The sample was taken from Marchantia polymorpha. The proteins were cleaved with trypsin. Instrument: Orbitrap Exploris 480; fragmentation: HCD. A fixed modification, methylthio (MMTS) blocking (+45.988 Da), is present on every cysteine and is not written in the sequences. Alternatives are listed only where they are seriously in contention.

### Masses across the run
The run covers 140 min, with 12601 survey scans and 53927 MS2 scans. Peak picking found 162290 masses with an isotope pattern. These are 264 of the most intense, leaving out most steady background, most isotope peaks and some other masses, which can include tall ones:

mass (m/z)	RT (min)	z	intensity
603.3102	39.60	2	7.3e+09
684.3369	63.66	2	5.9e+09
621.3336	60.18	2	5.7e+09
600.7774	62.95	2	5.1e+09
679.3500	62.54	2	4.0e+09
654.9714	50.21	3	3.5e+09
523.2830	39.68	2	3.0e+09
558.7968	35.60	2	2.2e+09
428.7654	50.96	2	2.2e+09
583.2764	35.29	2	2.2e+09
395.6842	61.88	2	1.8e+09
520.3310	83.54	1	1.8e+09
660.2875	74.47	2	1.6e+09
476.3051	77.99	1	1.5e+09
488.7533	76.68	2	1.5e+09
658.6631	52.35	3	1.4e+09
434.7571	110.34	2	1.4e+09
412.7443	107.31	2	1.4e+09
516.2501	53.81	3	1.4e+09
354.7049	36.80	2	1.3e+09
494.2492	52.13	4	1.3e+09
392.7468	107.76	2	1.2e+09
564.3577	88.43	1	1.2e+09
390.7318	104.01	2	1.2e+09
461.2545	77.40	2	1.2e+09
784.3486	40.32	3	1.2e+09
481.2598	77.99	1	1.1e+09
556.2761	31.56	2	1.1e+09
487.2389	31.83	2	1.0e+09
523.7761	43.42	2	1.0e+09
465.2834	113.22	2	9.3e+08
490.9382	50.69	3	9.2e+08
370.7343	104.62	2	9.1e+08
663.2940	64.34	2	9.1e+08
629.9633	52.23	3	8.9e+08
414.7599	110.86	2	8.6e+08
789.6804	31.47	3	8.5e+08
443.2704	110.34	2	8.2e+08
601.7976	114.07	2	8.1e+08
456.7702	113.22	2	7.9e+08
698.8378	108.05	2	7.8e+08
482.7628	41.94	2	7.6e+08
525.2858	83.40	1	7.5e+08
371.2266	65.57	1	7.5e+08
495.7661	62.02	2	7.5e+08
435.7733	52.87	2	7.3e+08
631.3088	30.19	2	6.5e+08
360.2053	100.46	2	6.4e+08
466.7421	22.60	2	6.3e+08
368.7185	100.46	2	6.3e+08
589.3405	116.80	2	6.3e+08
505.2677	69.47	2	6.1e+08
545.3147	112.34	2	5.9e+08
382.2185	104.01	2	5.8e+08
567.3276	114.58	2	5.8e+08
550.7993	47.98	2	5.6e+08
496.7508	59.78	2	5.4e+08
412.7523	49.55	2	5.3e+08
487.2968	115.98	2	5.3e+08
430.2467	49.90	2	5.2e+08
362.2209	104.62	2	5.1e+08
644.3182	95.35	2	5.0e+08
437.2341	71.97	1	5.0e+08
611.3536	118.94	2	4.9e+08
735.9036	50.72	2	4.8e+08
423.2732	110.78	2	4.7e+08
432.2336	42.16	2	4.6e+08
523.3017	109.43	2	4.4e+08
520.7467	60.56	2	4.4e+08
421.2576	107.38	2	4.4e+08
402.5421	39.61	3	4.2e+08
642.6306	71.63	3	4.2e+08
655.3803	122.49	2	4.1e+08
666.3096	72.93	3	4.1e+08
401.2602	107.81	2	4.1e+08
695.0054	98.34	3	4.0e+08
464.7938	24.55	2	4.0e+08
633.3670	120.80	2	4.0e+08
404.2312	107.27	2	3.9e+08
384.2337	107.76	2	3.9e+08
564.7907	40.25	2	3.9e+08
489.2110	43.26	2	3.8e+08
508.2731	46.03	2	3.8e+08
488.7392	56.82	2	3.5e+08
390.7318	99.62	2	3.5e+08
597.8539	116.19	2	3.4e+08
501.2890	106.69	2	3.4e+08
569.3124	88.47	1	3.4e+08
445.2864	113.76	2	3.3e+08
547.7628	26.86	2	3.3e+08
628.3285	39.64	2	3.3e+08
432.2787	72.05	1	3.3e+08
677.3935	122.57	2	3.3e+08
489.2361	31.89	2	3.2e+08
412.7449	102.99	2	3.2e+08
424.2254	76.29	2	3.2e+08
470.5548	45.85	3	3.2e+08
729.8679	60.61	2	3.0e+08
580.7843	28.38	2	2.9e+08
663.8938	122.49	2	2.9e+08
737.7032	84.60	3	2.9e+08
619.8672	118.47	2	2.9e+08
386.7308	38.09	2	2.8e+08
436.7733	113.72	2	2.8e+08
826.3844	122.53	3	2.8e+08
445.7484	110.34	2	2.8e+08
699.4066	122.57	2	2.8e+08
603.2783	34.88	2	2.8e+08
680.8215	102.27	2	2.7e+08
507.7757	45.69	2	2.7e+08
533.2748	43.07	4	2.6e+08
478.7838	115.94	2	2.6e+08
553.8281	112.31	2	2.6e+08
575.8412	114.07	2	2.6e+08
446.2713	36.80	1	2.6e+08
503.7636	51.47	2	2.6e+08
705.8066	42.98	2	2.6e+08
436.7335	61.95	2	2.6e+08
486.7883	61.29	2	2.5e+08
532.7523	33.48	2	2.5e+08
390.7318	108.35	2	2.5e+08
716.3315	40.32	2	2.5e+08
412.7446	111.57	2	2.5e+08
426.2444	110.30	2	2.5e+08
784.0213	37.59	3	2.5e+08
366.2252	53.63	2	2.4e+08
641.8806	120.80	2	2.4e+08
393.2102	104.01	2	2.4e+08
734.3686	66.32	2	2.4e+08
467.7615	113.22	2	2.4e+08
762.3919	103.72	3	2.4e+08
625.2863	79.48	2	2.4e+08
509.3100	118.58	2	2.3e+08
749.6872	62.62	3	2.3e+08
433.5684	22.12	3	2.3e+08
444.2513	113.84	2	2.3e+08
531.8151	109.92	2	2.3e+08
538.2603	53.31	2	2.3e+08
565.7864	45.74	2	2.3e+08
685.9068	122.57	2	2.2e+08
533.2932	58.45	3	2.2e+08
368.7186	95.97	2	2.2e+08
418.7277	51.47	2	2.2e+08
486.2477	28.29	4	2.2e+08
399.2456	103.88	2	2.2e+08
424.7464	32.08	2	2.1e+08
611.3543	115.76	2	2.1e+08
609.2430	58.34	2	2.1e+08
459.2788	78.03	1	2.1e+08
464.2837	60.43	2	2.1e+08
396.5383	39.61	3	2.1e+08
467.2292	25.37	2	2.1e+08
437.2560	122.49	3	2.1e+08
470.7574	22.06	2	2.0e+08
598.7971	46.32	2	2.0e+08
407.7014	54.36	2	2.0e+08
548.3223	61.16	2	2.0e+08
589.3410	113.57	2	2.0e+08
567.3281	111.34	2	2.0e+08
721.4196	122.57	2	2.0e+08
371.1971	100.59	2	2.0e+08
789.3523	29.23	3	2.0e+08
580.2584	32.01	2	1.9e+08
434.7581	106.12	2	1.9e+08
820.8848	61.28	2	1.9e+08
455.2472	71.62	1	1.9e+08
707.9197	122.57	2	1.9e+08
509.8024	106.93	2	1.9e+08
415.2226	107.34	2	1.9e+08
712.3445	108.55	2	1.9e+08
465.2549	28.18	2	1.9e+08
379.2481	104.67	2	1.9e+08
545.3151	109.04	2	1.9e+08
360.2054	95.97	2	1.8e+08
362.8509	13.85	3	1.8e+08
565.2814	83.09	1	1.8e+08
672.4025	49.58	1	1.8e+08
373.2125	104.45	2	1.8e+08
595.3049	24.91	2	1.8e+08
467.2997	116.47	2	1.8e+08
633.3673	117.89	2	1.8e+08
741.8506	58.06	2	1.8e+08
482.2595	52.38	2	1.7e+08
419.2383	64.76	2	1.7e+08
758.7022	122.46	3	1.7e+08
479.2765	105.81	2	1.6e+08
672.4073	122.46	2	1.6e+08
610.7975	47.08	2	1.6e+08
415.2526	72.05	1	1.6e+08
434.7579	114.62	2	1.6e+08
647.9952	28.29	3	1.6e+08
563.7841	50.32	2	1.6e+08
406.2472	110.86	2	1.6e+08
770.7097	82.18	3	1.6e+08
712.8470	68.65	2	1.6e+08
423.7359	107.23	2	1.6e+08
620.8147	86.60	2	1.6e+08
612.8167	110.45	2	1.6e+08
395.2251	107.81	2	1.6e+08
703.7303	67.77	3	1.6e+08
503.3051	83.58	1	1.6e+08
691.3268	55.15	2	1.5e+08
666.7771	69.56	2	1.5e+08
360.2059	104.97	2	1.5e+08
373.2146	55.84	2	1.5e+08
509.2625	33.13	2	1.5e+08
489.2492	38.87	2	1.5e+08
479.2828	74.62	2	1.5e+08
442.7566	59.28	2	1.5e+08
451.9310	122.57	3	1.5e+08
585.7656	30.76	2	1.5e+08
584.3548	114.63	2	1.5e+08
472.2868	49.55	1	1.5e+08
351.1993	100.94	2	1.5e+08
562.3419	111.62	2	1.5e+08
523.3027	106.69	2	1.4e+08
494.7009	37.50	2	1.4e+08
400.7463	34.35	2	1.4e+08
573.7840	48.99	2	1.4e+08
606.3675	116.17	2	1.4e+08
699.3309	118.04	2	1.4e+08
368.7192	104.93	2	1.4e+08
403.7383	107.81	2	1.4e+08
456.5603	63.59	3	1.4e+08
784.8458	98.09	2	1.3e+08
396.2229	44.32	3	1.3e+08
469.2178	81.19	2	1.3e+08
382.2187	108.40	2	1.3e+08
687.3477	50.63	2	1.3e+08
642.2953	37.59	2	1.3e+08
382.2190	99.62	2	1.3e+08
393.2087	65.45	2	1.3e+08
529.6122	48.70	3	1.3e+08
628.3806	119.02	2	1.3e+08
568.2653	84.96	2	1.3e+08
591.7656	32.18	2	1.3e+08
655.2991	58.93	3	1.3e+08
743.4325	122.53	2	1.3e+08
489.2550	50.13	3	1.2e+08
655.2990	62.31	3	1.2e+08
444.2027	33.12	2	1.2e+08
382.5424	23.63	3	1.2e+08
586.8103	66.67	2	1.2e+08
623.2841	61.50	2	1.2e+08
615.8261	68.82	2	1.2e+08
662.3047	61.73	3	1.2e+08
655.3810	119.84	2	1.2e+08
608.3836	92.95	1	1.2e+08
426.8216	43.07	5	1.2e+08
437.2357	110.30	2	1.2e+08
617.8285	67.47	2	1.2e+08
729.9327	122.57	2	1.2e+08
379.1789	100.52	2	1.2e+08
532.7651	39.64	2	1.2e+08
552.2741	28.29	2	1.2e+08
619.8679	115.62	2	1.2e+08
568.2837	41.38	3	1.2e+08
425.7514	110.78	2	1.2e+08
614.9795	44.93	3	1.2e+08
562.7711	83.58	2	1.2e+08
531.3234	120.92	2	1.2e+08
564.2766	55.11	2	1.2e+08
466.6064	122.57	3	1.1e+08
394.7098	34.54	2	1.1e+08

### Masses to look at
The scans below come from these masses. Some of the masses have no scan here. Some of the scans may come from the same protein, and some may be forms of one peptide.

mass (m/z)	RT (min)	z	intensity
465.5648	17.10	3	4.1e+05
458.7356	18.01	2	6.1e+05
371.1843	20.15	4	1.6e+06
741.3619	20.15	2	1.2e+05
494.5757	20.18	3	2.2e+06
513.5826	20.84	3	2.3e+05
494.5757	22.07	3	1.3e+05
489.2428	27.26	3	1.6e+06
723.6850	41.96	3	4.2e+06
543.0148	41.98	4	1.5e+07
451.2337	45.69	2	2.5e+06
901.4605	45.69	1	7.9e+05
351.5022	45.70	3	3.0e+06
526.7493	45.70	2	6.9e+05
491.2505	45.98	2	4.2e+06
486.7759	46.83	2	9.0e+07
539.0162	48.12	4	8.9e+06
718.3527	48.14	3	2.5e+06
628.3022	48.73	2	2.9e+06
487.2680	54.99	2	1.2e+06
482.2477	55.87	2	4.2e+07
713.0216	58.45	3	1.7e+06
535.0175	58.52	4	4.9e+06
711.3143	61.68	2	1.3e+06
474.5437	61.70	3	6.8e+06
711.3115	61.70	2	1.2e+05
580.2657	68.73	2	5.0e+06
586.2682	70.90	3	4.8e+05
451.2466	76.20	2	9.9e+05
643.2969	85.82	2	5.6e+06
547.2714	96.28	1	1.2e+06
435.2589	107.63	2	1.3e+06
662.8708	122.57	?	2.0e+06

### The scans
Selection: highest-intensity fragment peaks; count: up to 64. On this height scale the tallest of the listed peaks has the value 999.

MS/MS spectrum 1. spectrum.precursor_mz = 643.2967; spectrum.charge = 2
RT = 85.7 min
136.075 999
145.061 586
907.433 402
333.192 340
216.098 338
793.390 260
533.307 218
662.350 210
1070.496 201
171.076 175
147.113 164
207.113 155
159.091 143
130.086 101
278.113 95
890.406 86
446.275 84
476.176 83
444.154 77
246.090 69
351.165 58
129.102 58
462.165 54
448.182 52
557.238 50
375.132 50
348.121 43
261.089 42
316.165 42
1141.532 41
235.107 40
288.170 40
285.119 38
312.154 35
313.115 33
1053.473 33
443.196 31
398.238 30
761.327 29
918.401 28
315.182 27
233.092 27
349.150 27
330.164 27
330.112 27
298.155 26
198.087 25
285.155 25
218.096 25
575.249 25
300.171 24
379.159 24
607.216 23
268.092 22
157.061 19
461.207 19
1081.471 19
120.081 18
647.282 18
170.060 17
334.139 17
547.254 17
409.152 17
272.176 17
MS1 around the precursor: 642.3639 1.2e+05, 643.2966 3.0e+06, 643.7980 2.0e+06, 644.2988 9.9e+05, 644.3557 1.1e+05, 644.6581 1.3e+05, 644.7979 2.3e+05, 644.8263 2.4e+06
Peptide call: SGAYNMESLWK 0.99
Peak annotations: 147.11 = y1, 333.19 = y2, 446.28 = y3, 533.31 = y4, 662.35 = y5, 793.39 = y6, 907.43 = y7, 1070.50 = y8, 1141.53 = y9, 145.06 = b2, 216.10 = b3, 379.16 = b4, 129.10 = y1-H2O, 130.09 = y1-NH3, 315.18 = y2-H2O, 316.17 = y2-NH3, 890.41 = y7-NH3, 1053.47 = y8-NH3, 198.09 = b3-H2O, 476.18 = b5-NH3, 607.22 = b6-NH3, 351.17 = a4, 207.11 = internal AY-CO, 218.10 = internal NM-CO, 235.11 = internal AY, 246.09 = internal NM, 261.09 = internal ME, 272.18 = internal LW-CO, 278.11 = internal YN, 300.17 = internal LW, 312.15 = internal ESL-H2O, 330.11 = internal MES-H2O, 330.16 = internal ESL, 348.12 = internal MES, 349.15 = internal AYN, 375.13 = internal NME, 409.15 = internal YNM, 461.21 = internal MESL, 462.17 = internal NMES, 136.08 = imm. Y, 159.09 = imm. W

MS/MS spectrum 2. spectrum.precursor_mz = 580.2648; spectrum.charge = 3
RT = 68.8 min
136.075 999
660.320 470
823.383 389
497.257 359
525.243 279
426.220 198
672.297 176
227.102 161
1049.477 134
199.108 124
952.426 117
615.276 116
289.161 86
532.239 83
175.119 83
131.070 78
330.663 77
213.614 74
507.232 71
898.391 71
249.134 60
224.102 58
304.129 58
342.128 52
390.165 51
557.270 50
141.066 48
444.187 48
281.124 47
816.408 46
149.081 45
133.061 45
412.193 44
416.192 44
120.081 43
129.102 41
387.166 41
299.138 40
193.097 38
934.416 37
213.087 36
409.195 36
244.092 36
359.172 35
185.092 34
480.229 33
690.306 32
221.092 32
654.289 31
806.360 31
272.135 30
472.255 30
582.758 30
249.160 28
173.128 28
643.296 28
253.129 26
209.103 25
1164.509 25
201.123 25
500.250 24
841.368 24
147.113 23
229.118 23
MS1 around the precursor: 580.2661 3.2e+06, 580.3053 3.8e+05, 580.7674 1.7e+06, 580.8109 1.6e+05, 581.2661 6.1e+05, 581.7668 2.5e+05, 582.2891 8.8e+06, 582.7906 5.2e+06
Peptide call: GT[-18.0106]TGYLDPEYYAHNR 0.65; or GTT[-18.0106]GYLDPEYYAHNR 0.25
The site of the modification is ambiguous.
Peak annotations for the leading candidate: 175.12 = y1, 289.16 = y2, 426.22 = y3, 213.61 = y3++, 497.26 = y4, 249.13 = y4++, 660.32 = y5, 330.66 = y5++, 823.38 = y6, 412.19 = y6++, 952.43 = y7, 1049.48 = y8, 525.24 = y8++, 1164.51 = y9, 582.76 = y9++, 141.07 = b2, 299.14 = b4, 690.31 = b7, 272.14 = y2-NH3, 409.20 = y3-NH3, 480.23 = y4-NH3, 643.30 = y5-NH3, 806.36 = y6-NH3, 934.42 = y7-H2O, 224.10 = b3-H2O, 281.12 = b4-H2O, 444.19 = b5-H2O, 557.27 = b6-H2O, 672.30 = b7-H2O, 898.39 = b9-H2O, 185.09 = internal T[-18.0106]T, 193.10 = internal GY-CO, 199.11 = internal PE-CO, 201.12 = internal LD-CO, 209.10 = internal AH, 213.09 = internal DP, 221.09 = internal GY, 227.10 = internal PE, 229.12 = internal LD, 342.13 = internal DPE, 390.17 = internal PEY, 136.08 = imm. Y

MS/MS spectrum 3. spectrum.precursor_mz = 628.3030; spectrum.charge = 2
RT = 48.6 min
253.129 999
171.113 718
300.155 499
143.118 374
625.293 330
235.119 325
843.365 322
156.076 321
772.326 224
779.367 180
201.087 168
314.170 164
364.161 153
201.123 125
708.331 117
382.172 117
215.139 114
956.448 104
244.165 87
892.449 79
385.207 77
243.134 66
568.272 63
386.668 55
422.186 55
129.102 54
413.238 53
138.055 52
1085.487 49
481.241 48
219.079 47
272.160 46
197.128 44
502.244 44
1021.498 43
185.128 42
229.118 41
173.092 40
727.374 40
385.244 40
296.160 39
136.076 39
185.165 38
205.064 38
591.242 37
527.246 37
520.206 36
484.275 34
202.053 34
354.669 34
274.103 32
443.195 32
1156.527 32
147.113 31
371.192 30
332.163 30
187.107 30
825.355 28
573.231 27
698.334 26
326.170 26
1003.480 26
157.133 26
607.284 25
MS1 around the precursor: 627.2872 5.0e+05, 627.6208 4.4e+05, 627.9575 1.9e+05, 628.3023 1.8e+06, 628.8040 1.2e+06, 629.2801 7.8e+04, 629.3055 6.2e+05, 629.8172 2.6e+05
Peptide call: VAELAM[+15.9949]GSVEPH 0.99
Peak annotations: 156.08 = y1, 253.13 = y2, 382.17 = y3, 481.24 = y4, 568.27 = y5, 625.29 = y6, 772.33 = y7, 386.67 = y7++, 843.37 = y8, 422.19 = y8++, 956.45 = y9, 1085.49 = y10, 1156.53 = y11, 171.11 = b2, 300.16 = b3, 413.24 = b4, 484.28 = b5, 1003.48 = b10, 235.12 = y2-H2O, 364.16 = y3-H2O, 607.28 = y6-H2O, 708.33 = y7-CH4SO, 354.67 = y7-CH4SO++, 779.37 = y8-CH4SO, 825.36 = y8-H2O, 892.45 = y9-CH4SO, 1021.50 = y10-CH4SO, 143.12 = a2, 272.16 = a3, 385.24 = a4, 157.13 = internal LA-CO, 173.09 = internal AE-CO, 185.13 = internal LA, 187.11 = internal SV, 201.09 = internal AE, 201.12 = internal VE-CO, 205.06 = internal M[+15.9949]G, 215.14 = internal EL-CO, 219.08 = internal AM[+15.9949], 229.12 = internal VE, 243.13 = internal EL, 296.16 = internal AEL-H2O, 314.17 = internal AEL, 326.17 = internal VEP, 332.16 = internal LAM[+15.9949], 385.21 = internal AELA

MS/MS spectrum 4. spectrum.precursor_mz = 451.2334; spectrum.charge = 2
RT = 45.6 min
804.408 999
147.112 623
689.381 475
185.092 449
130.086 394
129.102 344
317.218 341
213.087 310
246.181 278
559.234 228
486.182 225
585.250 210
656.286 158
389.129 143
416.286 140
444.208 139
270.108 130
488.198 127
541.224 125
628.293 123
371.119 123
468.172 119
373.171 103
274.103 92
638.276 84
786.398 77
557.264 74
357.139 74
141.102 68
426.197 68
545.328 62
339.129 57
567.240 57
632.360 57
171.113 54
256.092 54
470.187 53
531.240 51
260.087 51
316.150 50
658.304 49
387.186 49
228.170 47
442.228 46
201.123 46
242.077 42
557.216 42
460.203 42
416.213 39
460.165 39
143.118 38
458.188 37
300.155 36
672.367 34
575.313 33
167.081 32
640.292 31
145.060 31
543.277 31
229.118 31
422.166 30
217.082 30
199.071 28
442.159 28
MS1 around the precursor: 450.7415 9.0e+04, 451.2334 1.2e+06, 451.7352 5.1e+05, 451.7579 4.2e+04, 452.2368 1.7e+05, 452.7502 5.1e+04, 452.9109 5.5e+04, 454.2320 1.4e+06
Peptide call: PDGSEVAVK 0.99
Peak annotations: 147.11 = y1, 246.18 = y2, 317.22 = y3, 416.29 = y4, 545.33 = y5, 632.36 = y6, 689.38 = y7, 804.41 = y8, 213.09 = b2, 270.11 = b3, 357.14 = b4, 486.18 = b5, 585.25 = b6, 656.29 = b7, 129.10 = y1-H2O, 130.09 = y1-NH3, 228.17 = y2-H2O, 786.40 = y8-H2O, 339.13 = b4-H2O, 468.17 = b5-H2O, 567.24 = b6-H2O, 638.28 = b7-H2O, 185.09 = a2, 458.19 = a5, 628.29 = a7, 442.23 = precursor-H2O++, 143.12 = internal VA-CO, 145.06 = internal GS, 171.11 = internal VA, 199.07 = internal SE-H2O, 201.12 = internal EV-CO, 217.08 = internal SE, 229.12 = internal EV, 242.08 = internal DGS-H2O, 256.09 = internal GSE-H2O, 260.09 = internal DGS, 274.10 = internal GSE, 300.16 = internal EVA, 316.15 = internal SEV, 373.17 = internal GSEV, 387.19 = internal SEVA, 389.13 = internal DGSE

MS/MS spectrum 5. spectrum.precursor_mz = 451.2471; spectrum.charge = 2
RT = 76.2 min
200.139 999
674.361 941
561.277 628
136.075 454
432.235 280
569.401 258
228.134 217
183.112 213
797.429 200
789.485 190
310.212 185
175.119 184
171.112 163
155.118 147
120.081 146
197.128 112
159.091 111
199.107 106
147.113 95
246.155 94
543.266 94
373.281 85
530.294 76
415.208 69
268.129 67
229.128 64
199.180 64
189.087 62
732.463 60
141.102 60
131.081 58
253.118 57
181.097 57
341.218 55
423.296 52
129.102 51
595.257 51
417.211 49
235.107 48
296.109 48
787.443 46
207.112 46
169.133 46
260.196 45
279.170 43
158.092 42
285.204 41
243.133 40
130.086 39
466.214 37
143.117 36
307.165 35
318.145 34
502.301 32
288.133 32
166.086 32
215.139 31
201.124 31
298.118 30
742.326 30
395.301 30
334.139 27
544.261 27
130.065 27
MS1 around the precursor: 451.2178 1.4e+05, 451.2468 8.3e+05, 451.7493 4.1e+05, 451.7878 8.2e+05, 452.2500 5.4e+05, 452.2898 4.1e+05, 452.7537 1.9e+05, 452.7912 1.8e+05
Peptide call: NLIEWAR 0.99
Peak annotations: 175.12 = y1, 246.16 = y2, 432.24 = y3, 561.28 = y4, 674.36 = y5, 787.44 = y6, 228.13 = b2, 341.22 = b3, 158.09 = y1-NH3, 229.13 = y2-NH3, 415.21 = y3-NH3, 543.27 = y4-H2O, 200.14 = a2, 215.14 = internal IE-CO, 243.13 = internal IE, 159.09 = imm. W

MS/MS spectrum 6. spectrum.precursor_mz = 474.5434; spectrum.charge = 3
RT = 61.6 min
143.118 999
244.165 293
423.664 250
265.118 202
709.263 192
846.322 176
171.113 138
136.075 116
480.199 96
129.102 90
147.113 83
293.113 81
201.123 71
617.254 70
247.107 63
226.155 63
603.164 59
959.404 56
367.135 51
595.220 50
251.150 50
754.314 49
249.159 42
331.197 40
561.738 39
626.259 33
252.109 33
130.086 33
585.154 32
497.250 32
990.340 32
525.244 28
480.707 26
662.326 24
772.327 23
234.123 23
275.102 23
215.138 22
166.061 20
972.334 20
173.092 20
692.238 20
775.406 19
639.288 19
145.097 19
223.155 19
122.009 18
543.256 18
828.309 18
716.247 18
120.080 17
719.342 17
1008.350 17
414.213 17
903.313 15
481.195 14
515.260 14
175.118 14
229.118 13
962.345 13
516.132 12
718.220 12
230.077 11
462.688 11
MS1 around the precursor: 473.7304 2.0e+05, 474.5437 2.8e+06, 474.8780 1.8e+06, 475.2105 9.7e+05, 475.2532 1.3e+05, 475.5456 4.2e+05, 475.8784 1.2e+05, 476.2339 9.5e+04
Peptide call: GLEYLHNDCSPK 0.99
Peak annotations: 147.11 = y1, 244.17 = y2, 331.20 = y3, 595.22 = y5, 709.26 = y6, 846.32 = y7, 423.66 = y7++, 959.40 = y8, 561.74 = y9++, 626.26 = y10++, 171.11 = b2, 129.10 = y1-H2O, 130.09 = y1-NH3, 226.16 = y2-H2O, 692.24 = y6-NH3, 828.31 = y7-H2O, 617.25 = y10-H2O++, 143.12 = a2, 223.16 = internal LH-CO, 230.08 = internal ND, 251.15 = internal LH, 252.11 = internal HN, 265.12 = internal EY-CO, 275.10 = internal EY-H2O, 293.11 = internal EY, 367.14 = internal HND, 414.21 = internal YLH, 516.13 = internal HNDC, 543.26 = internal EYLH, 136.08 = imm. Y

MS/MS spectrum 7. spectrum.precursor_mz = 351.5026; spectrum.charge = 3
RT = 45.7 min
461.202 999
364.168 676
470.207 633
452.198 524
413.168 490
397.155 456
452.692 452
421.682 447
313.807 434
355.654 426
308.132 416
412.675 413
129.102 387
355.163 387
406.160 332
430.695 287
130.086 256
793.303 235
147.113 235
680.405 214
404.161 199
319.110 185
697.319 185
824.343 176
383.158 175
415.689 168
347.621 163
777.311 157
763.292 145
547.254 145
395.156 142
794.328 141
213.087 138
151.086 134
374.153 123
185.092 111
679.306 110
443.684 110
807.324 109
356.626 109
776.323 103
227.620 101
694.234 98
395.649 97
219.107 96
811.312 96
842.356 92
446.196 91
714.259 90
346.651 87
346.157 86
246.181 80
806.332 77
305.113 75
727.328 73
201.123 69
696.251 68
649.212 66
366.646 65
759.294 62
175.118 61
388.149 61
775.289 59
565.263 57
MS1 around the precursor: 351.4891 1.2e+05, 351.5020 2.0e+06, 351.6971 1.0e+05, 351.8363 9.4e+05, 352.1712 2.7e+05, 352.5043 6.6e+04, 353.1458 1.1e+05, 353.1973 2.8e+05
Against scan 4, the neutral mass is about 151.03 Da heavier. The two peak together, so the shorter may have broken off the longer in the ion source. Shared peaks include that scan's y1 and y2. Moved by the same mass: that scan's b7 to 807.32 (b8 here).
Peptide call: LPDGSEVAVK and a calcium ion in place of two protons (+37.947 Da), position not fixed by the fragments 0.90
Peak annotations: 147.11 = y1, 246.18 = y2, 727.33 = y7, 364.17 = y7++, 842.36 = y8, 421.68 = y8++, 470.21 = y9++, 313.81 = y9+++, 807.32 = b8, 129.10 = y1-H2O, 130.09 = y1-NH3, 565.26 = y5-H2O, 355.16 = y7-H2O++, 355.65 = y7-NH3++, 824.34 = y8-H2O, 412.68 = y8-H2O++, 413.17 = y8-NH3++, 461.20 = y9-H2O++, 185.09 = internal PD-CO, 213.09 = internal PD

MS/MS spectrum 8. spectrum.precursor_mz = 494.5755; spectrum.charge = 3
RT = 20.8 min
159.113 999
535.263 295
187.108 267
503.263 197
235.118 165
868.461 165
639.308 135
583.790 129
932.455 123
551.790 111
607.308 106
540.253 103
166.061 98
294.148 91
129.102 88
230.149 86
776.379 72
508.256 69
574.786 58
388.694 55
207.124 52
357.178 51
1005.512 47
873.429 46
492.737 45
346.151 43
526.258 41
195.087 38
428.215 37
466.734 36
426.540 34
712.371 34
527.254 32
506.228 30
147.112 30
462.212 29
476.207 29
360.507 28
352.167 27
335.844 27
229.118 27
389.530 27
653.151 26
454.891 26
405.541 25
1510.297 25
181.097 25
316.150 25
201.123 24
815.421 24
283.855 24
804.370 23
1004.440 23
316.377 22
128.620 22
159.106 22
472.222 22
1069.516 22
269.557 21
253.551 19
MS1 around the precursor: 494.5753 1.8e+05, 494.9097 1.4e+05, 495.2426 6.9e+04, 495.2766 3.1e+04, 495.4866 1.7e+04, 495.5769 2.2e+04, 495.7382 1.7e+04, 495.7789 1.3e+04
Peptide call: SVEPHGVNRPDM[+15.9949]K 0.99
Peak annotations: 147.11 = y1, 294.15 = y2, 506.23 = y4, 388.69 = y6++, 932.46 = y8, 466.73 = y8++, 1069.52 = y9, 535.26 = y9++, 583.79 = y10++, 389.53 = y10+++, 187.11 = b2, 316.15 = b3, 129.10 = y1-H2O, 230.15 = y2-CH4SO, 712.37 = y6-CH4SO, 868.46 = y8-CH4SO, 503.26 = y9-CH4SO++, 526.26 = y9-H2O++, 551.79 = y10-CH4SO++, 574.79 = y10-H2O++, 639.31 = y11-H2O++, 159.11 = a2, 195.09 = internal HG, 201.12 = internal VE-CO, 207.12 = internal PH-CO, 229.12 = internal VE, 235.12 = internal PH

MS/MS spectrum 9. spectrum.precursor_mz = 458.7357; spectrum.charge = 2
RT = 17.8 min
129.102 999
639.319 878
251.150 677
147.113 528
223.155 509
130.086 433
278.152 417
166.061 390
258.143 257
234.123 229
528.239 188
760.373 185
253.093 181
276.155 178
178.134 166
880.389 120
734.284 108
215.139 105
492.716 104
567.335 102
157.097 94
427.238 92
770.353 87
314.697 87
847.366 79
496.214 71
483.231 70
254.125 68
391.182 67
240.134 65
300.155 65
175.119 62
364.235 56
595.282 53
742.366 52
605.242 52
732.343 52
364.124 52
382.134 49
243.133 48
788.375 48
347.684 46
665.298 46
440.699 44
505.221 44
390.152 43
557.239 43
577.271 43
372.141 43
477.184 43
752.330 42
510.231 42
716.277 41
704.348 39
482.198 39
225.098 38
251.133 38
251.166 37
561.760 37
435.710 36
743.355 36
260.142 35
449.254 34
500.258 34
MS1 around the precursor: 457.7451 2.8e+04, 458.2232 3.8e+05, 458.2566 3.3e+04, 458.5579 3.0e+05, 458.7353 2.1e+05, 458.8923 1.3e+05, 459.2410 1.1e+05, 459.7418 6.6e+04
Peptide call: GVNRPDMK 0.95
Peak annotations: 147.11 = y1, 278.15 = y2, 760.37 = y6, 157.10 = b2, 427.24 = b4, 639.32 = b6, 770.35 = b7, 130.09 = y1-NH3, 260.14 = y2-H2O, 742.37 = y6-H2O, 743.36 = y6-NH3, 129.10 = a2, 483.23 = internal NRPD

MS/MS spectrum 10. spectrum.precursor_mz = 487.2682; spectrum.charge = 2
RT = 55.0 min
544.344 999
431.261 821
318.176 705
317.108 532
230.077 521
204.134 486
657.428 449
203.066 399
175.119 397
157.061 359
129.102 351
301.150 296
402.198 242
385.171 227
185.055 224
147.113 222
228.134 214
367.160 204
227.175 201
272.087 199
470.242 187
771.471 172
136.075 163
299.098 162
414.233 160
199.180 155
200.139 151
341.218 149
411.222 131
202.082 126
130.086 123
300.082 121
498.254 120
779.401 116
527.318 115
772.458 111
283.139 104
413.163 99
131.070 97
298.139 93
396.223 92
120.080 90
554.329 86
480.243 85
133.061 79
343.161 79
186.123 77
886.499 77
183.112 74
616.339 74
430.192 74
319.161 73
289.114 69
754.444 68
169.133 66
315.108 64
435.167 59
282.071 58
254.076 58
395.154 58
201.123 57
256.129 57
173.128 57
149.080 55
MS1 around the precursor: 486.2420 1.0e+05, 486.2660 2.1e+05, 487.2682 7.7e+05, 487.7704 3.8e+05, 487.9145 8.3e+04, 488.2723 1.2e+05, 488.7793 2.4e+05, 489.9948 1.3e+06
Peptide call: SN[+0.9840]NILLNGK 0.80; or SNN[+0.9840]ILLNGK 0.15
The site of the modification is ambiguous.
Peak annotations for the leading candidate: 147.11 = y1, 204.13 = y2, 318.18 = y3, 431.26 = y4, 544.34 = y5, 657.43 = y6, 771.47 = y7, 886.50 = y8, 203.07 = b2, 317.11 = b3, 430.19 = b4, 129.10 = y1-H2O, 130.09 = y1-NH3, 186.12 = y2-H2O, 301.15 = y3-NH3, 414.23 = y4-NH3, 527.32 = y5-NH3, 754.44 = y7-NH3, 185.06 = b2-H2O, 299.10 = b3-H2O, 300.08 = b3-NH3, 413.16 = b4-NH3, 289.11 = a3, 402.20 = a4, 199.18 = internal IL-CO, 200.14 = internal NI-CO, 202.08 = internal N[+0.9840]N-CO, 227.18 = internal IL, 228.13 = internal NI, 230.08 = internal N[+0.9840]N, 341.22 = internal NIL, 343.16 = internal N[+0.9840]NI

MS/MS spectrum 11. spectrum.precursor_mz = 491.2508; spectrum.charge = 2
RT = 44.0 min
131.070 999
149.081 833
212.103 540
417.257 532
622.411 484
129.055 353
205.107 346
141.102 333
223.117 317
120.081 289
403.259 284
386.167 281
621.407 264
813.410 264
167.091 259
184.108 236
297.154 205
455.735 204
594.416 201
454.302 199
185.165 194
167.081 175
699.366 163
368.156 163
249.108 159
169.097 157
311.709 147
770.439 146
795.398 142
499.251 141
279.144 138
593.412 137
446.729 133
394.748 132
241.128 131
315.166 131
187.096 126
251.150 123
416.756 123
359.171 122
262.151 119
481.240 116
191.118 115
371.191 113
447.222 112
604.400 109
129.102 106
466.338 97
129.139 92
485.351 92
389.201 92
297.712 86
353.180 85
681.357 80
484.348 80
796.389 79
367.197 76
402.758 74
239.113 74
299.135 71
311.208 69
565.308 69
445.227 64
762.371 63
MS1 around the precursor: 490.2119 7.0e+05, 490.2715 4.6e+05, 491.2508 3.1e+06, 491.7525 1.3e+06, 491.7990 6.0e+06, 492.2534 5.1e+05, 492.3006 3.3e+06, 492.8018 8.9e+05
Peptide call: APNSILHTE 0.99
Peak annotations: 249.11 = y2, 386.17 = y3, 499.25 = y4, 699.37 = y6, 813.41 = y7, 455.74 = y8++, 169.10 = b2, 368.16 = y3-H2O, 481.24 = y4-H2O, 681.36 = y6-H2O, 795.40 = y7-H2O, 796.39 = y7-NH3, 446.73 = y8-H2O++, 447.22 = y8-NH3++, 141.10 = a2, 297.15 = internal NSI-H2O, 299.14 = internal PNS, 315.17 = internal NSI

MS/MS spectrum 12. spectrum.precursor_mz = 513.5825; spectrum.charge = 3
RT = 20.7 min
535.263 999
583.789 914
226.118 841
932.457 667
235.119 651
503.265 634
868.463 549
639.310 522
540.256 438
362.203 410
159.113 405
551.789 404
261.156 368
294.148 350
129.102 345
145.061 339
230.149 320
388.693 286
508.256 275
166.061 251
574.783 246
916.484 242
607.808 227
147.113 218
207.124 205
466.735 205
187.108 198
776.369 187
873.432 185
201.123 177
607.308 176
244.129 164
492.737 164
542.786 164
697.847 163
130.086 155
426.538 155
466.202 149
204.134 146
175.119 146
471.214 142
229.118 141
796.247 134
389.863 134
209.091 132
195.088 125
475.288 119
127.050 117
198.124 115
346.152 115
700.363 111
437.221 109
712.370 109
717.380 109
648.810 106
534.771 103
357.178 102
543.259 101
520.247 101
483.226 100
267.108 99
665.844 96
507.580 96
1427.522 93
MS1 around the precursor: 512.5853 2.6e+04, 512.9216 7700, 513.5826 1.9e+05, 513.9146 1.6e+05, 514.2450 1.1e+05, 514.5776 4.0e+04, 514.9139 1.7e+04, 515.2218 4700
Relative to scan 8, the neutral mass is about 57.02 Da heavier. The peaks in common include that scan's y1, y2, y6++, y8, y8++, y9++ and y10++. Shifted by that mass: scan 8's b2 to 244.13 (b3 here).
Peptide call: GSVEPHGVNRPDM[+15.9949]K 0.99
Peak annotations: 147.11 = y1, 294.15 = y2, 776.37 = y6, 388.69 = y6++, 932.46 = y8, 466.74 = y8++, 535.26 = y9++, 583.79 = y10++, 697.85 = y12++, 145.06 = b2, 244.13 = b3, 129.10 = y1-H2O, 130.09 = y1-NH3, 230.15 = y2-CH4SO, 712.37 = y6-CH4SO, 868.46 = y8-CH4SO, 503.27 = y9-CH4SO++, 551.79 = y10-CH4SO++, 574.78 = y10-H2O++, 639.31 = y11-H2O++, 665.84 = y12-CH4SO++, 127.05 = b2-H2O, 226.12 = b3-H2O, 508.26 = b10-H2O++, 507.58 = precursor-H2O+++, 159.11 = internal SV-CO, 187.11 = internal SV, 195.09 = internal HG, 201.12 = internal VE-CO, 207.12 = internal PH-CO, 229.12 = internal VE, 235.12 = internal PH

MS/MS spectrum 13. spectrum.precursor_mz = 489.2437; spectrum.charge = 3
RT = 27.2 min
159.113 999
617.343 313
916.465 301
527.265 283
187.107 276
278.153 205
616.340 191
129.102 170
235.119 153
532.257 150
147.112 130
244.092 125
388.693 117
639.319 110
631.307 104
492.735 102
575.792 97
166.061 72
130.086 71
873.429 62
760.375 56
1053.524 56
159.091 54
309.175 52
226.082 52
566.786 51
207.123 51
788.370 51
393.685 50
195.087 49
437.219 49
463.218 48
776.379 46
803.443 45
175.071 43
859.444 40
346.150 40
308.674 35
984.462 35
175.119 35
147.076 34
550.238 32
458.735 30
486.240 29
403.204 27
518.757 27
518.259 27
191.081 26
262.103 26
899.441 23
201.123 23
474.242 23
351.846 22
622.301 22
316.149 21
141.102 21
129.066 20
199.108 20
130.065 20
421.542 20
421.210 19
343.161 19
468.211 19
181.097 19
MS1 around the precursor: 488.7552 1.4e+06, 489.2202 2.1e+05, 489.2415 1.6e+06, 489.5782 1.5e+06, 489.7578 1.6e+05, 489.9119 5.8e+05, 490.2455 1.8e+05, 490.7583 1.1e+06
Against scan 8, this peptide measures about 16.00 Da lighter. The peaks in common include scan 8's b2, b3 and y1. Shifted by that mass, divided by the ion's charge: that scan's y2 to 278.15, y8 to 916.47, y8++ to 458.74, y9 to 1053.52, y9++ to 527.27.
Peptide call: SVEPHGVNRPDMK 0.99
Peak annotations: 147.11 = y1, 278.15 = y2, 760.38 = y6, 859.44 = y7, 916.47 = y8, 458.74 = y8++, 1053.52 = y9, 527.27 = y9++, 575.79 = y10++, 187.11 = b2, 316.15 = b3, 129.10 = y1-H2O, 130.09 = y1-NH3, 899.44 = y8-NH3, 518.26 = y9-H2O++, 518.76 = y9-NH3++, 566.79 = y10-H2O++, 631.31 = y11-H2O++, 159.11 = a2, 195.09 = internal HG, 207.12 = internal PH-CO, 235.12 = internal PH

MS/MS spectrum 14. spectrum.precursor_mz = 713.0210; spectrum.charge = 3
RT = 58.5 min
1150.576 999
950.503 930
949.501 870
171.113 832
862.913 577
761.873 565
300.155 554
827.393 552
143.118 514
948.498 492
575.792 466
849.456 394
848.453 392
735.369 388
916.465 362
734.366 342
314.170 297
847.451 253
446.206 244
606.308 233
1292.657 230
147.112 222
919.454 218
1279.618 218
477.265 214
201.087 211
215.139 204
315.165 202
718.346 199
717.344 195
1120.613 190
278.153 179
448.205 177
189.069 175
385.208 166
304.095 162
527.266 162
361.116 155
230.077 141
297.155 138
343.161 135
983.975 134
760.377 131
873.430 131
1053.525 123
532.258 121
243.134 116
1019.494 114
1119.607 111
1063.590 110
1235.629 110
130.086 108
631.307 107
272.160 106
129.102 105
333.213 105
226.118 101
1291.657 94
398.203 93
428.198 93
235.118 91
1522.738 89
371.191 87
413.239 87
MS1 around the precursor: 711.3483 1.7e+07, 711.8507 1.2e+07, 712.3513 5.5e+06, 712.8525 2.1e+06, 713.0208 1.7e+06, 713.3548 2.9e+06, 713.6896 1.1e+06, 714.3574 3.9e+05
Relative to scan 13, the neutral mass is about 671.33 Da heavier. The peaks in common include that scan's y1, y2, y6, y8, y9, y9++ and y10++.
Peptide call: VAELAMGSVEPHGVNRPDMK 0.99
Peak annotations: 147.11 = y1, 278.15 = y2, 760.38 = y6, 916.47 = y8, 1053.53 = y9, 527.27 = y9++, 1150.58 = y10, 575.79 = y10++, 1279.62 = y11, 1522.74 = y14, 761.87 = y14++, 827.39 = y15++, 862.91 = y16++, 919.45 = y17++, 983.98 = y18++, 1019.49 = y19++, 171.11 = b2, 300.16 = b3, 413.24 = b4, 129.10 = y1-H2O, 130.09 = y1-NH3, 631.31 = y11-H2O++, 143.12 = a2, 272.16 = a3, 189.07 = internal MG, 201.09 = internal AE, 215.14 = internal EL-CO, 235.12 = internal PH, 243.13 = internal EL, 314.17 = internal AEL, 385.21 = internal AELA

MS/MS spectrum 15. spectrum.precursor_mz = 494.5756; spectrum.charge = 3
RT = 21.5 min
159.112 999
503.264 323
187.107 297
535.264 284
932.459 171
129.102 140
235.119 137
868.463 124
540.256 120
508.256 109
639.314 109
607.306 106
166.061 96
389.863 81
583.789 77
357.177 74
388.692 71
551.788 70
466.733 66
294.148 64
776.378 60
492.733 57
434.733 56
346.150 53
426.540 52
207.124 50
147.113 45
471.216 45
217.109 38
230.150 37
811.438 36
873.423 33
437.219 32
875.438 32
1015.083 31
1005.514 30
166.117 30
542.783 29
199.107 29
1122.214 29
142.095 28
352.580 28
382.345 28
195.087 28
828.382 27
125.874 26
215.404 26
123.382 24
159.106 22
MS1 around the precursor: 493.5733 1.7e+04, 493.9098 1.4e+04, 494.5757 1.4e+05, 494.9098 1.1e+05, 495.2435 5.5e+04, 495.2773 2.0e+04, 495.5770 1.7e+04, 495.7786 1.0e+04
The same precursor as scan 8. Recurring here: that scan's b2, y1, y2, y6++, y8, y8++, y9++ and y10++.
Peptide call: SVEPHGVNRPDM[+15.9949]K 0.99
Peak annotations: 147.11 = y1, 294.15 = y2, 776.38 = y6, 388.69 = y6++, 875.44 = y7, 932.46 = y8, 466.73 = y8++, 535.26 = y9++, 583.79 = y10++, 187.11 = b2, 129.10 = y1-H2O, 230.15 = y2-CH4SO, 811.44 = y7-CH4SO, 868.46 = y8-CH4SO, 434.73 = y8-CH4SO++, 503.26 = y9-CH4SO++, 551.79 = y10-CH4SO++, 159.11 = a2, 195.09 = internal HG, 207.12 = internal PH-CO, 235.12 = internal PH

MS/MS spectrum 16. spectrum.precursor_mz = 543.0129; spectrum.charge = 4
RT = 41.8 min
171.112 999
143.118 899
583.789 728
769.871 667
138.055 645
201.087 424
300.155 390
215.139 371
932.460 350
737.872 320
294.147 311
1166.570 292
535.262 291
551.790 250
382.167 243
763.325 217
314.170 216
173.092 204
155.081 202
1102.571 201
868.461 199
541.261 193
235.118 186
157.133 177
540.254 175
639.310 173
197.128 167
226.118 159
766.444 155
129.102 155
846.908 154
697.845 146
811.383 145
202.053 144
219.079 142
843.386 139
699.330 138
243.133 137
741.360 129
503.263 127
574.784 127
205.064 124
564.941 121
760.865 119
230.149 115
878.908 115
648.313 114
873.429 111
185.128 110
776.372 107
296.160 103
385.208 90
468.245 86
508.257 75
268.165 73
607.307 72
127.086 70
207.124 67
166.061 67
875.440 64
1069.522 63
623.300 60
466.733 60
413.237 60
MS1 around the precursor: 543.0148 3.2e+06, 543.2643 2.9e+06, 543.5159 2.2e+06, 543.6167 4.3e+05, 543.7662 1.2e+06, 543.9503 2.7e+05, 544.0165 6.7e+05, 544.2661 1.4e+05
Relative to scan 14, the neutral mass is about 31.98 Da heavier. Recurring here: that scan's b2, b3 and b4. Shifted by that mass, divided by the ion's charge: scan 14's y15++ to 843.39, y16++ to 878.91.
Peptide call: VAELAM[+15.9949]GSVEPHGVNRPDM[+15.9949]K 0.99
Peak annotations: 294.15 = y2, 776.37 = y6, 875.44 = y7, 932.46 = y8, 466.73 = y8++, 1069.52 = y9, 535.26 = y9++, 1166.57 = y10, 583.79 = y10++, 648.31 = y11++, 697.85 = y12++, 741.36 = y13++, 769.87 = y14++, 843.39 = y15++, 878.91 = y16++, 171.11 = b2, 300.16 = b3, 413.24 = b4, 129.10 = y1-H2O, 230.15 = y2-CH4SO, 868.46 = y8-CH4SO, 503.26 = y9-CH4SO++, 1102.57 = y10-CH4SO, 551.79 = y10-CH4SO++, 574.78 = y10-H2O++, 639.31 = y11-H2O++, 737.87 = y14-CH4SO++, 760.87 = y14-H2O++, 846.91 = y16-CH4SO++, 143.12 = a2, 157.13 = internal LA-CO, 173.09 = internal AE-CO, 185.13 = internal LA, 201.09 = internal AE, 205.06 = internal M[+15.9949]G, 207.12 = internal PH-CO, 215.14 = internal EL-CO, 219.08 = internal AM[+15.9949], 235.12 = internal PH, 243.13 = internal EL, 296.16 = internal AEL-H2O, 314.17 = internal AEL, 385.21 = internal AELA

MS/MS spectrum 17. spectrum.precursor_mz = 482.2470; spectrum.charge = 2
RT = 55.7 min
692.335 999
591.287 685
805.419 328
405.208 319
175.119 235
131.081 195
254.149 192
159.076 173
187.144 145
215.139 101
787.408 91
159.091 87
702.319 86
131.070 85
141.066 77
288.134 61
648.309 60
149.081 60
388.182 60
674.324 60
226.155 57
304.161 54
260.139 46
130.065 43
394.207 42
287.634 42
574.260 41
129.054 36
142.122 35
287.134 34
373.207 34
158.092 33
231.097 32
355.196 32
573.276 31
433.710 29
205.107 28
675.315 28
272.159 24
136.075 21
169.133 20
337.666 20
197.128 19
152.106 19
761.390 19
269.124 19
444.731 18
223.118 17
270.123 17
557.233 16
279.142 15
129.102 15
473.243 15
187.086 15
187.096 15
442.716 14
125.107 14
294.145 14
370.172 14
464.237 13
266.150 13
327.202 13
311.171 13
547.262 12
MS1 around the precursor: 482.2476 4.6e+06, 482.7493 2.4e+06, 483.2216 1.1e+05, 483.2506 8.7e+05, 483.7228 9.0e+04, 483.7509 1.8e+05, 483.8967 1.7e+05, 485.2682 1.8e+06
Peptide call: GTLTWTER 0.99
Peak annotations: 175.12 = y1, 304.16 = y2, 405.21 = y3, 591.29 = y4, 692.34 = y5, 805.42 = y6, 159.08 = b2, 272.16 = b3, 373.21 = b4, 158.09 = y1-NH3, 287.13 = y2-NH3, 388.18 = y3-NH3, 573.28 = y4-H2O, 574.26 = y4-NH3, 287.63 = y4-NH3++, 674.32 = y5-H2O, 337.67 = y5-H2O++, 787.41 = y6-H2O, 394.21 = y6-H2O++, 444.73 = y7-H2O++, 141.07 = b2-H2O, 254.15 = b3-H2O, 355.20 = b4-H2O, 131.08 = a2, 473.24 = precursor-H2O++, 187.14 = internal TL-CO, 197.13 = internal TL-H2O, 215.14 = internal TL, 231.10 = internal TE, 260.14 = internal TW-CO, 270.12 = internal TW-H2O, 288.13 = internal TW, 159.09 = imm. W

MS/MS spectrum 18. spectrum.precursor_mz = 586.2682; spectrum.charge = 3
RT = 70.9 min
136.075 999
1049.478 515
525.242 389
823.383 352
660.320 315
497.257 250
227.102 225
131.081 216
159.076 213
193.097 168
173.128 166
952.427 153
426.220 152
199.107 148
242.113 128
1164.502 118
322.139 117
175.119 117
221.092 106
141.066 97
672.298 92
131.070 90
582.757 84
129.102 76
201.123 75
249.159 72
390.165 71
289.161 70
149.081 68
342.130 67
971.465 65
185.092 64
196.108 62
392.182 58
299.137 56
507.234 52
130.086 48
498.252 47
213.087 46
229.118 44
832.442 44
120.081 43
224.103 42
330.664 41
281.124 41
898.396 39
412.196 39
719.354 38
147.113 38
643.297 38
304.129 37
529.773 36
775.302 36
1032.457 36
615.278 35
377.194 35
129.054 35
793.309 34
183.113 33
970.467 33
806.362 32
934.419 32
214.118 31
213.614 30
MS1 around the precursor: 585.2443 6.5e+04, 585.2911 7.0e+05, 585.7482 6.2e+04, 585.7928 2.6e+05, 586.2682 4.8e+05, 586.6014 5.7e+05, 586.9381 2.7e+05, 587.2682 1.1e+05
Peptide call: GTTGYLDPEYYAHNR 0.99
Peak annotations: 175.12 = y1, 289.16 = y2, 426.22 = y3, 213.61 = y3++, 497.26 = y4, 660.32 = y5, 330.66 = y5++, 823.38 = y6, 412.20 = y6++, 952.43 = y7, 1049.48 = y8, 525.24 = y8++, 1164.50 = y9, 582.76 = y9++, 159.08 = b2, 934.42 = b9, 643.30 = y5-NH3, 806.36 = y6-NH3, 1032.46 = y8-NH3, 141.07 = b2-H2O, 242.11 = b3-H2O, 299.14 = b4-H2O, 131.08 = a2, 185.09 = internal DP-CO, 193.10 = internal GY-CO, 199.11 = internal PE-CO, 201.12 = internal LD-CO, 213.09 = internal DP, 221.09 = internal GY, 227.10 = internal PE, 229.12 = internal LD, 304.13 = internal TGY-H2O, 322.14 = internal TGY, 342.13 = internal DPE, 390.17 = internal PEY, 392.18 = internal YLD, 136.08 = imm. Y

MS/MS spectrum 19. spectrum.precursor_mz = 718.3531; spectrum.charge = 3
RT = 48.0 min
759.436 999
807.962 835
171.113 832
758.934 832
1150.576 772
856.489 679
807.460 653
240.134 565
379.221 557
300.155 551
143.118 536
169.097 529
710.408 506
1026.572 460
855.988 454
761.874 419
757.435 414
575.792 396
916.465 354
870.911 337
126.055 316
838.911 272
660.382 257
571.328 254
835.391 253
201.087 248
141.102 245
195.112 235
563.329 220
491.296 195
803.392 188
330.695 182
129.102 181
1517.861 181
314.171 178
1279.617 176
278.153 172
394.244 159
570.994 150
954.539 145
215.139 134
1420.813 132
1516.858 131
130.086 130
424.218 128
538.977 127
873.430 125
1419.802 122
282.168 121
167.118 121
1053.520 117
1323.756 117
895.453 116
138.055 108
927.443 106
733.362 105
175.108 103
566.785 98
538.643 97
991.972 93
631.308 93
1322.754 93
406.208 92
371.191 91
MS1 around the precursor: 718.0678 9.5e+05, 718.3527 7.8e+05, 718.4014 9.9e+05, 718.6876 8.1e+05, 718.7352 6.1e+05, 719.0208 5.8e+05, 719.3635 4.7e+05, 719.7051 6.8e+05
Compared with scan 16, this peptide measures about 15.99 Da lighter. Recurring here: that scan's b2 and b3. Moved by the same mass, divided by the ion's charge: scan 16's y8 to 916.47, y9 to 1053.52, y10 to 1150.58, y10++ to 575.79, y13++ to 733.36.
Peptide call: VAELAM[+15.9949]GSVEPHGVNRPDMK 0.99
Peak annotations: 278.15 = y2, 916.47 = y8, 1053.52 = y9, 1150.58 = y10, 575.79 = y10++, 1279.62 = y11, 733.36 = y13++, 761.87 = y14++, 835.39 = y15++, 870.91 = y16++, 927.44 = y17++, 991.97 = y18++, 171.11 = b2, 300.16 = b3, 631.31 = b6, 129.10 = y1-H2O, 130.09 = y1-NH3, 566.79 = y10-H2O++, 803.39 = y15-CH4SO++, 838.91 = y16-CH4SO++, 895.45 = y17-CH4SO++, 143.12 = a2, 314.17 = internal AEL
Further peaks fit a co-eluting peptide: TTPAAPPPPPAKPATPPPPPPR (3+), giving 371.19 = b4, 563.33 = y5, 660.38 = y6, 757.44 = y7, 1026.57 = y10, 1322.75 = y13, 1419.80 = y14, 1516.86 = y15

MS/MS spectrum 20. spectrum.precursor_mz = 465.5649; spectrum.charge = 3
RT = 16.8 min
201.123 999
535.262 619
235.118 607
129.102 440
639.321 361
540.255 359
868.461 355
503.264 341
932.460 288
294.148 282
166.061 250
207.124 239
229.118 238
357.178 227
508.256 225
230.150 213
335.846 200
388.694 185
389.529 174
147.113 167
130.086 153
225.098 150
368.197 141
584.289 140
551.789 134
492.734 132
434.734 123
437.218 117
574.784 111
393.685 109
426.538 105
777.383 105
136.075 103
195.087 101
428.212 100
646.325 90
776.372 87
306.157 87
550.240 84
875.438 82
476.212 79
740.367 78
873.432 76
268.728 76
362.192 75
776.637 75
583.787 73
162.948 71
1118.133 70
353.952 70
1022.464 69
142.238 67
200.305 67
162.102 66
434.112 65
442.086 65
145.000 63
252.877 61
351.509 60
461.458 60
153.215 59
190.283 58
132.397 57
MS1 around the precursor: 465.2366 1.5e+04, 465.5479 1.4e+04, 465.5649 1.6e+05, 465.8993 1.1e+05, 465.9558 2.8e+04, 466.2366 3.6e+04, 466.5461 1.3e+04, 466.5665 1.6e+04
Compared with scan 8, this peptide measures about 87.03 Da lighter. Shared peaks include scan 8's y1, y2, y8, y9++, y10++ and y10+++. Moved by the same mass: scan 8's b3 to 229.12 (b2 here).
Peptide call: VEPHGVNRPDM[+15.9949]K 0.99
Peak annotations: 147.11 = y1, 294.15 = y2, 776.37 = y6, 875.44 = y7, 932.46 = y8, 535.26 = y9++, 357.18 = y9+++, 583.79 = y10++, 389.53 = y10+++, 229.12 = b2, 129.10 = y1-H2O, 130.09 = y1-NH3, 230.15 = y2-CH4SO, 868.46 = y8-CH4SO, 503.26 = y9-CH4SO++, 551.79 = y10-CH4SO++, 574.78 = y10-H2O++, 201.12 = a2

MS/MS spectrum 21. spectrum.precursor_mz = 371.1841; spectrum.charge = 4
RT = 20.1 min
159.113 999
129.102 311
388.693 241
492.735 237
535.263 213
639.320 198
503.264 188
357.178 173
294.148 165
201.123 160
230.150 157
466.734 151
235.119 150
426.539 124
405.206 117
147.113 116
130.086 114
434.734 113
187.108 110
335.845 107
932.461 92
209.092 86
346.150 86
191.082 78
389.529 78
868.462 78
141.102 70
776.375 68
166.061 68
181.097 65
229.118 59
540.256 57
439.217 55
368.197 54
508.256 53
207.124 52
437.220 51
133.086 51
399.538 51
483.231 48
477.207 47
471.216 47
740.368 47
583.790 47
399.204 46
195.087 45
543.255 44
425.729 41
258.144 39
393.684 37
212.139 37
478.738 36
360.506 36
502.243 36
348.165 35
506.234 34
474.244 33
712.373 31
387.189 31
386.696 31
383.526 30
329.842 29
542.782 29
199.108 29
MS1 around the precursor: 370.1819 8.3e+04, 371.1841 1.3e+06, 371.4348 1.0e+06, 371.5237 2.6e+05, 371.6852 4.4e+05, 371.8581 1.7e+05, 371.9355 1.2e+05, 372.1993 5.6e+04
Same neutral mass as scan 15, in a different charge state. The peaks in common include that scan's y1, y2, y6, y6++, y8, y8++, y9++ and y10++.
Peptide call: SVEPHGVNRPDM[+15.9949]K 0.99
Peak annotations: 147.11 = y1, 294.15 = y2, 776.38 = y6, 388.69 = y6++, 932.46 = y8, 466.73 = y8++, 535.26 = y9++, 357.18 = y9+++, 583.79 = y10++, 389.53 = y10+++, 187.11 = b2, 129.10 = y1-H2O, 130.09 = y1-NH3, 230.15 = y2-CH4SO, 712.37 = y6-CH4SO, 868.46 = y8-CH4SO, 434.73 = y8-CH4SO++, 503.26 = y9-CH4SO++, 159.11 = a2, 195.09 = internal HG, 201.12 = internal VE-CO, 207.12 = internal PH-CO, 229.12 = internal VE, 235.12 = internal PH, 483.23 = internal NRPD

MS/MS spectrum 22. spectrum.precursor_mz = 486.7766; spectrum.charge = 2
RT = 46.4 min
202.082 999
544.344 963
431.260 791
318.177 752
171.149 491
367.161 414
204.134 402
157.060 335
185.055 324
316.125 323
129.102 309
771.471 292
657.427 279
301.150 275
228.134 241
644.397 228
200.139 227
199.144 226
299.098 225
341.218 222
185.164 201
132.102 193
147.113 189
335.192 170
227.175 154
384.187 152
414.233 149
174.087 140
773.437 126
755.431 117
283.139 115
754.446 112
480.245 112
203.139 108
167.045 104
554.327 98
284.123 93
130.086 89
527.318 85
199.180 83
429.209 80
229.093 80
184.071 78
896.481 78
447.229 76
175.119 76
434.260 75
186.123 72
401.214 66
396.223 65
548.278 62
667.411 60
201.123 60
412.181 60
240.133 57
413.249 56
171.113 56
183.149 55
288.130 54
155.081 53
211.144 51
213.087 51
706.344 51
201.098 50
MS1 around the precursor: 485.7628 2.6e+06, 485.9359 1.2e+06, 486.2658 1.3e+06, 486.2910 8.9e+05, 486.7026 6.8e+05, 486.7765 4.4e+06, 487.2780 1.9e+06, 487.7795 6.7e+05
Peptide call: SNNILLNGK 0.99
Peak annotations: 147.11 = y1, 204.13 = y2, 318.18 = y3, 431.26 = y4, 544.34 = y5, 657.43 = y6, 771.47 = y7, 202.08 = b2, 316.13 = b3, 429.21 = b4, 129.10 = y1-H2O, 130.09 = y1-NH3, 186.12 = y2-H2O, 301.15 = y3-NH3, 413.25 = y4-H2O, 414.23 = y4-NH3, 527.32 = y5-NH3, 754.45 = y7-NH3, 184.07 = b2-H2O, 185.06 = b2-NH3, 299.10 = b3-NH3, 412.18 = b4-NH3, 174.09 = a2, 288.13 = a3, 401.21 = a4, 199.18 = internal IL-CO, 200.14 = internal NI-CO, 201.10 = internal NN-CO, 227.18 = internal IL, 228.13 = internal NI, 229.09 = internal NN, 341.22 = internal NIL
Further peaks fit a co-eluting peptide: VVEPLVSTK (2+), giving 199.14 = b2, 335.19 = y3, 434.26 = y4, 644.40 = y6, 773.44 = y7

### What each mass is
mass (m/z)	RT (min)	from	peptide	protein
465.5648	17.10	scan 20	VEPHGVNRPDM[+15.9949]K	non-specific serine/threonine protein kinase (A0AAF6BB89)
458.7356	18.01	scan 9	GVNRPDMK	non-specific serine/threonine protein kinase (A0AAF6BB89)
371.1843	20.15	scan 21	SVEPHGVNRPDM[+15.9949]K	non-specific serine/threonine protein kinase (A0AAF6BB89)
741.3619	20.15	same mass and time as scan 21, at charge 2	SVEPHGVNRPDM[+15.9949]K	non-specific serine/threonine protein kinase (A0AAF6BB89)
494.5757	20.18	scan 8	SVEPHGVNRPDM[+15.9949]K	non-specific serine/threonine protein kinase (A0AAF6BB89)
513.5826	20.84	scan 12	GSVEPHGVNRPDM[+15.9949]K	non-specific serine/threonine protein kinase (A0AAF6BB89)
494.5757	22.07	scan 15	SVEPHGVNRPDM[+15.9949]K	non-specific serine/threonine protein kinase (A0AAF6BB89)
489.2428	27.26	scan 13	SVEPHGVNRPDMK	non-specific serine/threonine protein kinase (A0AAF6BB89)
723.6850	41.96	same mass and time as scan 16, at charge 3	VAELAM[+15.9949]GSVEPHGVNRPDM[+15.9949]K	non-specific serine/threonine protein kinase (A0AAF6BB89)
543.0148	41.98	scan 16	VAELAM[+15.9949]GSVEPHGVNRPDM[+15.9949]K	non-specific serine/threonine protein kinase (A0AAF6BB89)
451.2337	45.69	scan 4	PDGSEVAVK	non-specific serine/threonine protein kinase (A0AAF6BB89)
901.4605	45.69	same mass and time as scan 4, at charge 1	PDGSEVAVK	non-specific serine/threonine protein kinase (A0AAF6BB89)
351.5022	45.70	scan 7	LPDGSEVAVK and a calcium ion in place of two protons (+37.947 Da), position not fixed by the fragments	non-specific serine/threonine protein kinase (A0AAF6BB89)
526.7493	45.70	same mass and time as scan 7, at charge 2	LPDGSEVAVK + a calcium ion in place of two protons (+37.947 Da) (site open)	non-specific serine/threonine protein kinase (A0AAF6BB89)
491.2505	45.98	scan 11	APNSILHTE	non-specific serine/threonine protein kinase (A0AAF6BB89)
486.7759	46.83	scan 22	SNNILLNGK	non-specific serine/threonine protein kinase (A0AAF6BB89)
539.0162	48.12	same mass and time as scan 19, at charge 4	VAELAM[+15.9949]GSVEPHGVNRPDMK	non-specific serine/threonine protein kinase (A0AAF6BB89)
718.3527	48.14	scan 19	VAELAM[+15.9949]GSVEPHGVNRPDMK	non-specific serine/threonine protein kinase (A0AAF6BB89)
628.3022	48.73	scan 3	VAELAM[+15.9949]GSVEPH	non-specific serine/threonine protein kinase (A0AAF6BB89)
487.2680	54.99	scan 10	SN[+0.9840]NILLNGK (site uncertain)	non-specific serine/threonine protein kinase (A0AAF6BB89)
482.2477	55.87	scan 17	GTLTWTER	non-specific serine/threonine protein kinase (A0AAF6BB89)
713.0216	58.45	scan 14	VAELAMGSVEPHGVNRPDMK	non-specific serine/threonine protein kinase (A0AAF6BB89)
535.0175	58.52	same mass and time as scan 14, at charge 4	VAELAMGSVEPHGVNRPDMK	non-specific serine/threonine protein kinase (A0AAF6BB89)
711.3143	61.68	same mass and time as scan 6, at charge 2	GLEYLHNDCSPK	non-specific serine/threonine protein kinase (A0AAF6BB89)
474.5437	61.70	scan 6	GLEYLHNDCSPK	non-specific serine/threonine protein kinase (A0AAF6BB89)
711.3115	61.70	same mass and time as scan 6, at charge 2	GLEYLHNDCSPK	non-specific serine/threonine protein kinase (A0AAF6BB89)
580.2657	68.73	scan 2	GT[-18.0106]TGYLDPEYYAHNR (site uncertain)	non-specific serine/threonine protein kinase (A0AAF6BB89)
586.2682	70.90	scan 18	GTTGYLDPEYYAHNR	non-specific serine/threonine protein kinase (A0AAF6BB89)
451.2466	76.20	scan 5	NLIEWAR	non-specific serine/threonine protein kinase (A0AAF6BB89)
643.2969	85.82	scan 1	SGAYNMESLWK	non-specific serine/threonine protein kinase (A0AAF6BB89)
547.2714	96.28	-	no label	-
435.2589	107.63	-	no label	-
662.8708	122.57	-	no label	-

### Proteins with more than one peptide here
- Scans 1, 2, 3, 4, 5, 6, 7, 8, 9, 10, 11, 12, 13, 14, 15, 16, 17, 18, 19, 20, 21 and 22: 15 peptides of non-specific serine/threonine protein kinase (Mp_4g18390, A0AAF6BB89). These scans cover residues 644-653, 717-724, 734-745, 753-761, 790-804, 826-834, 839-845 and 863-893 of its 983 residues.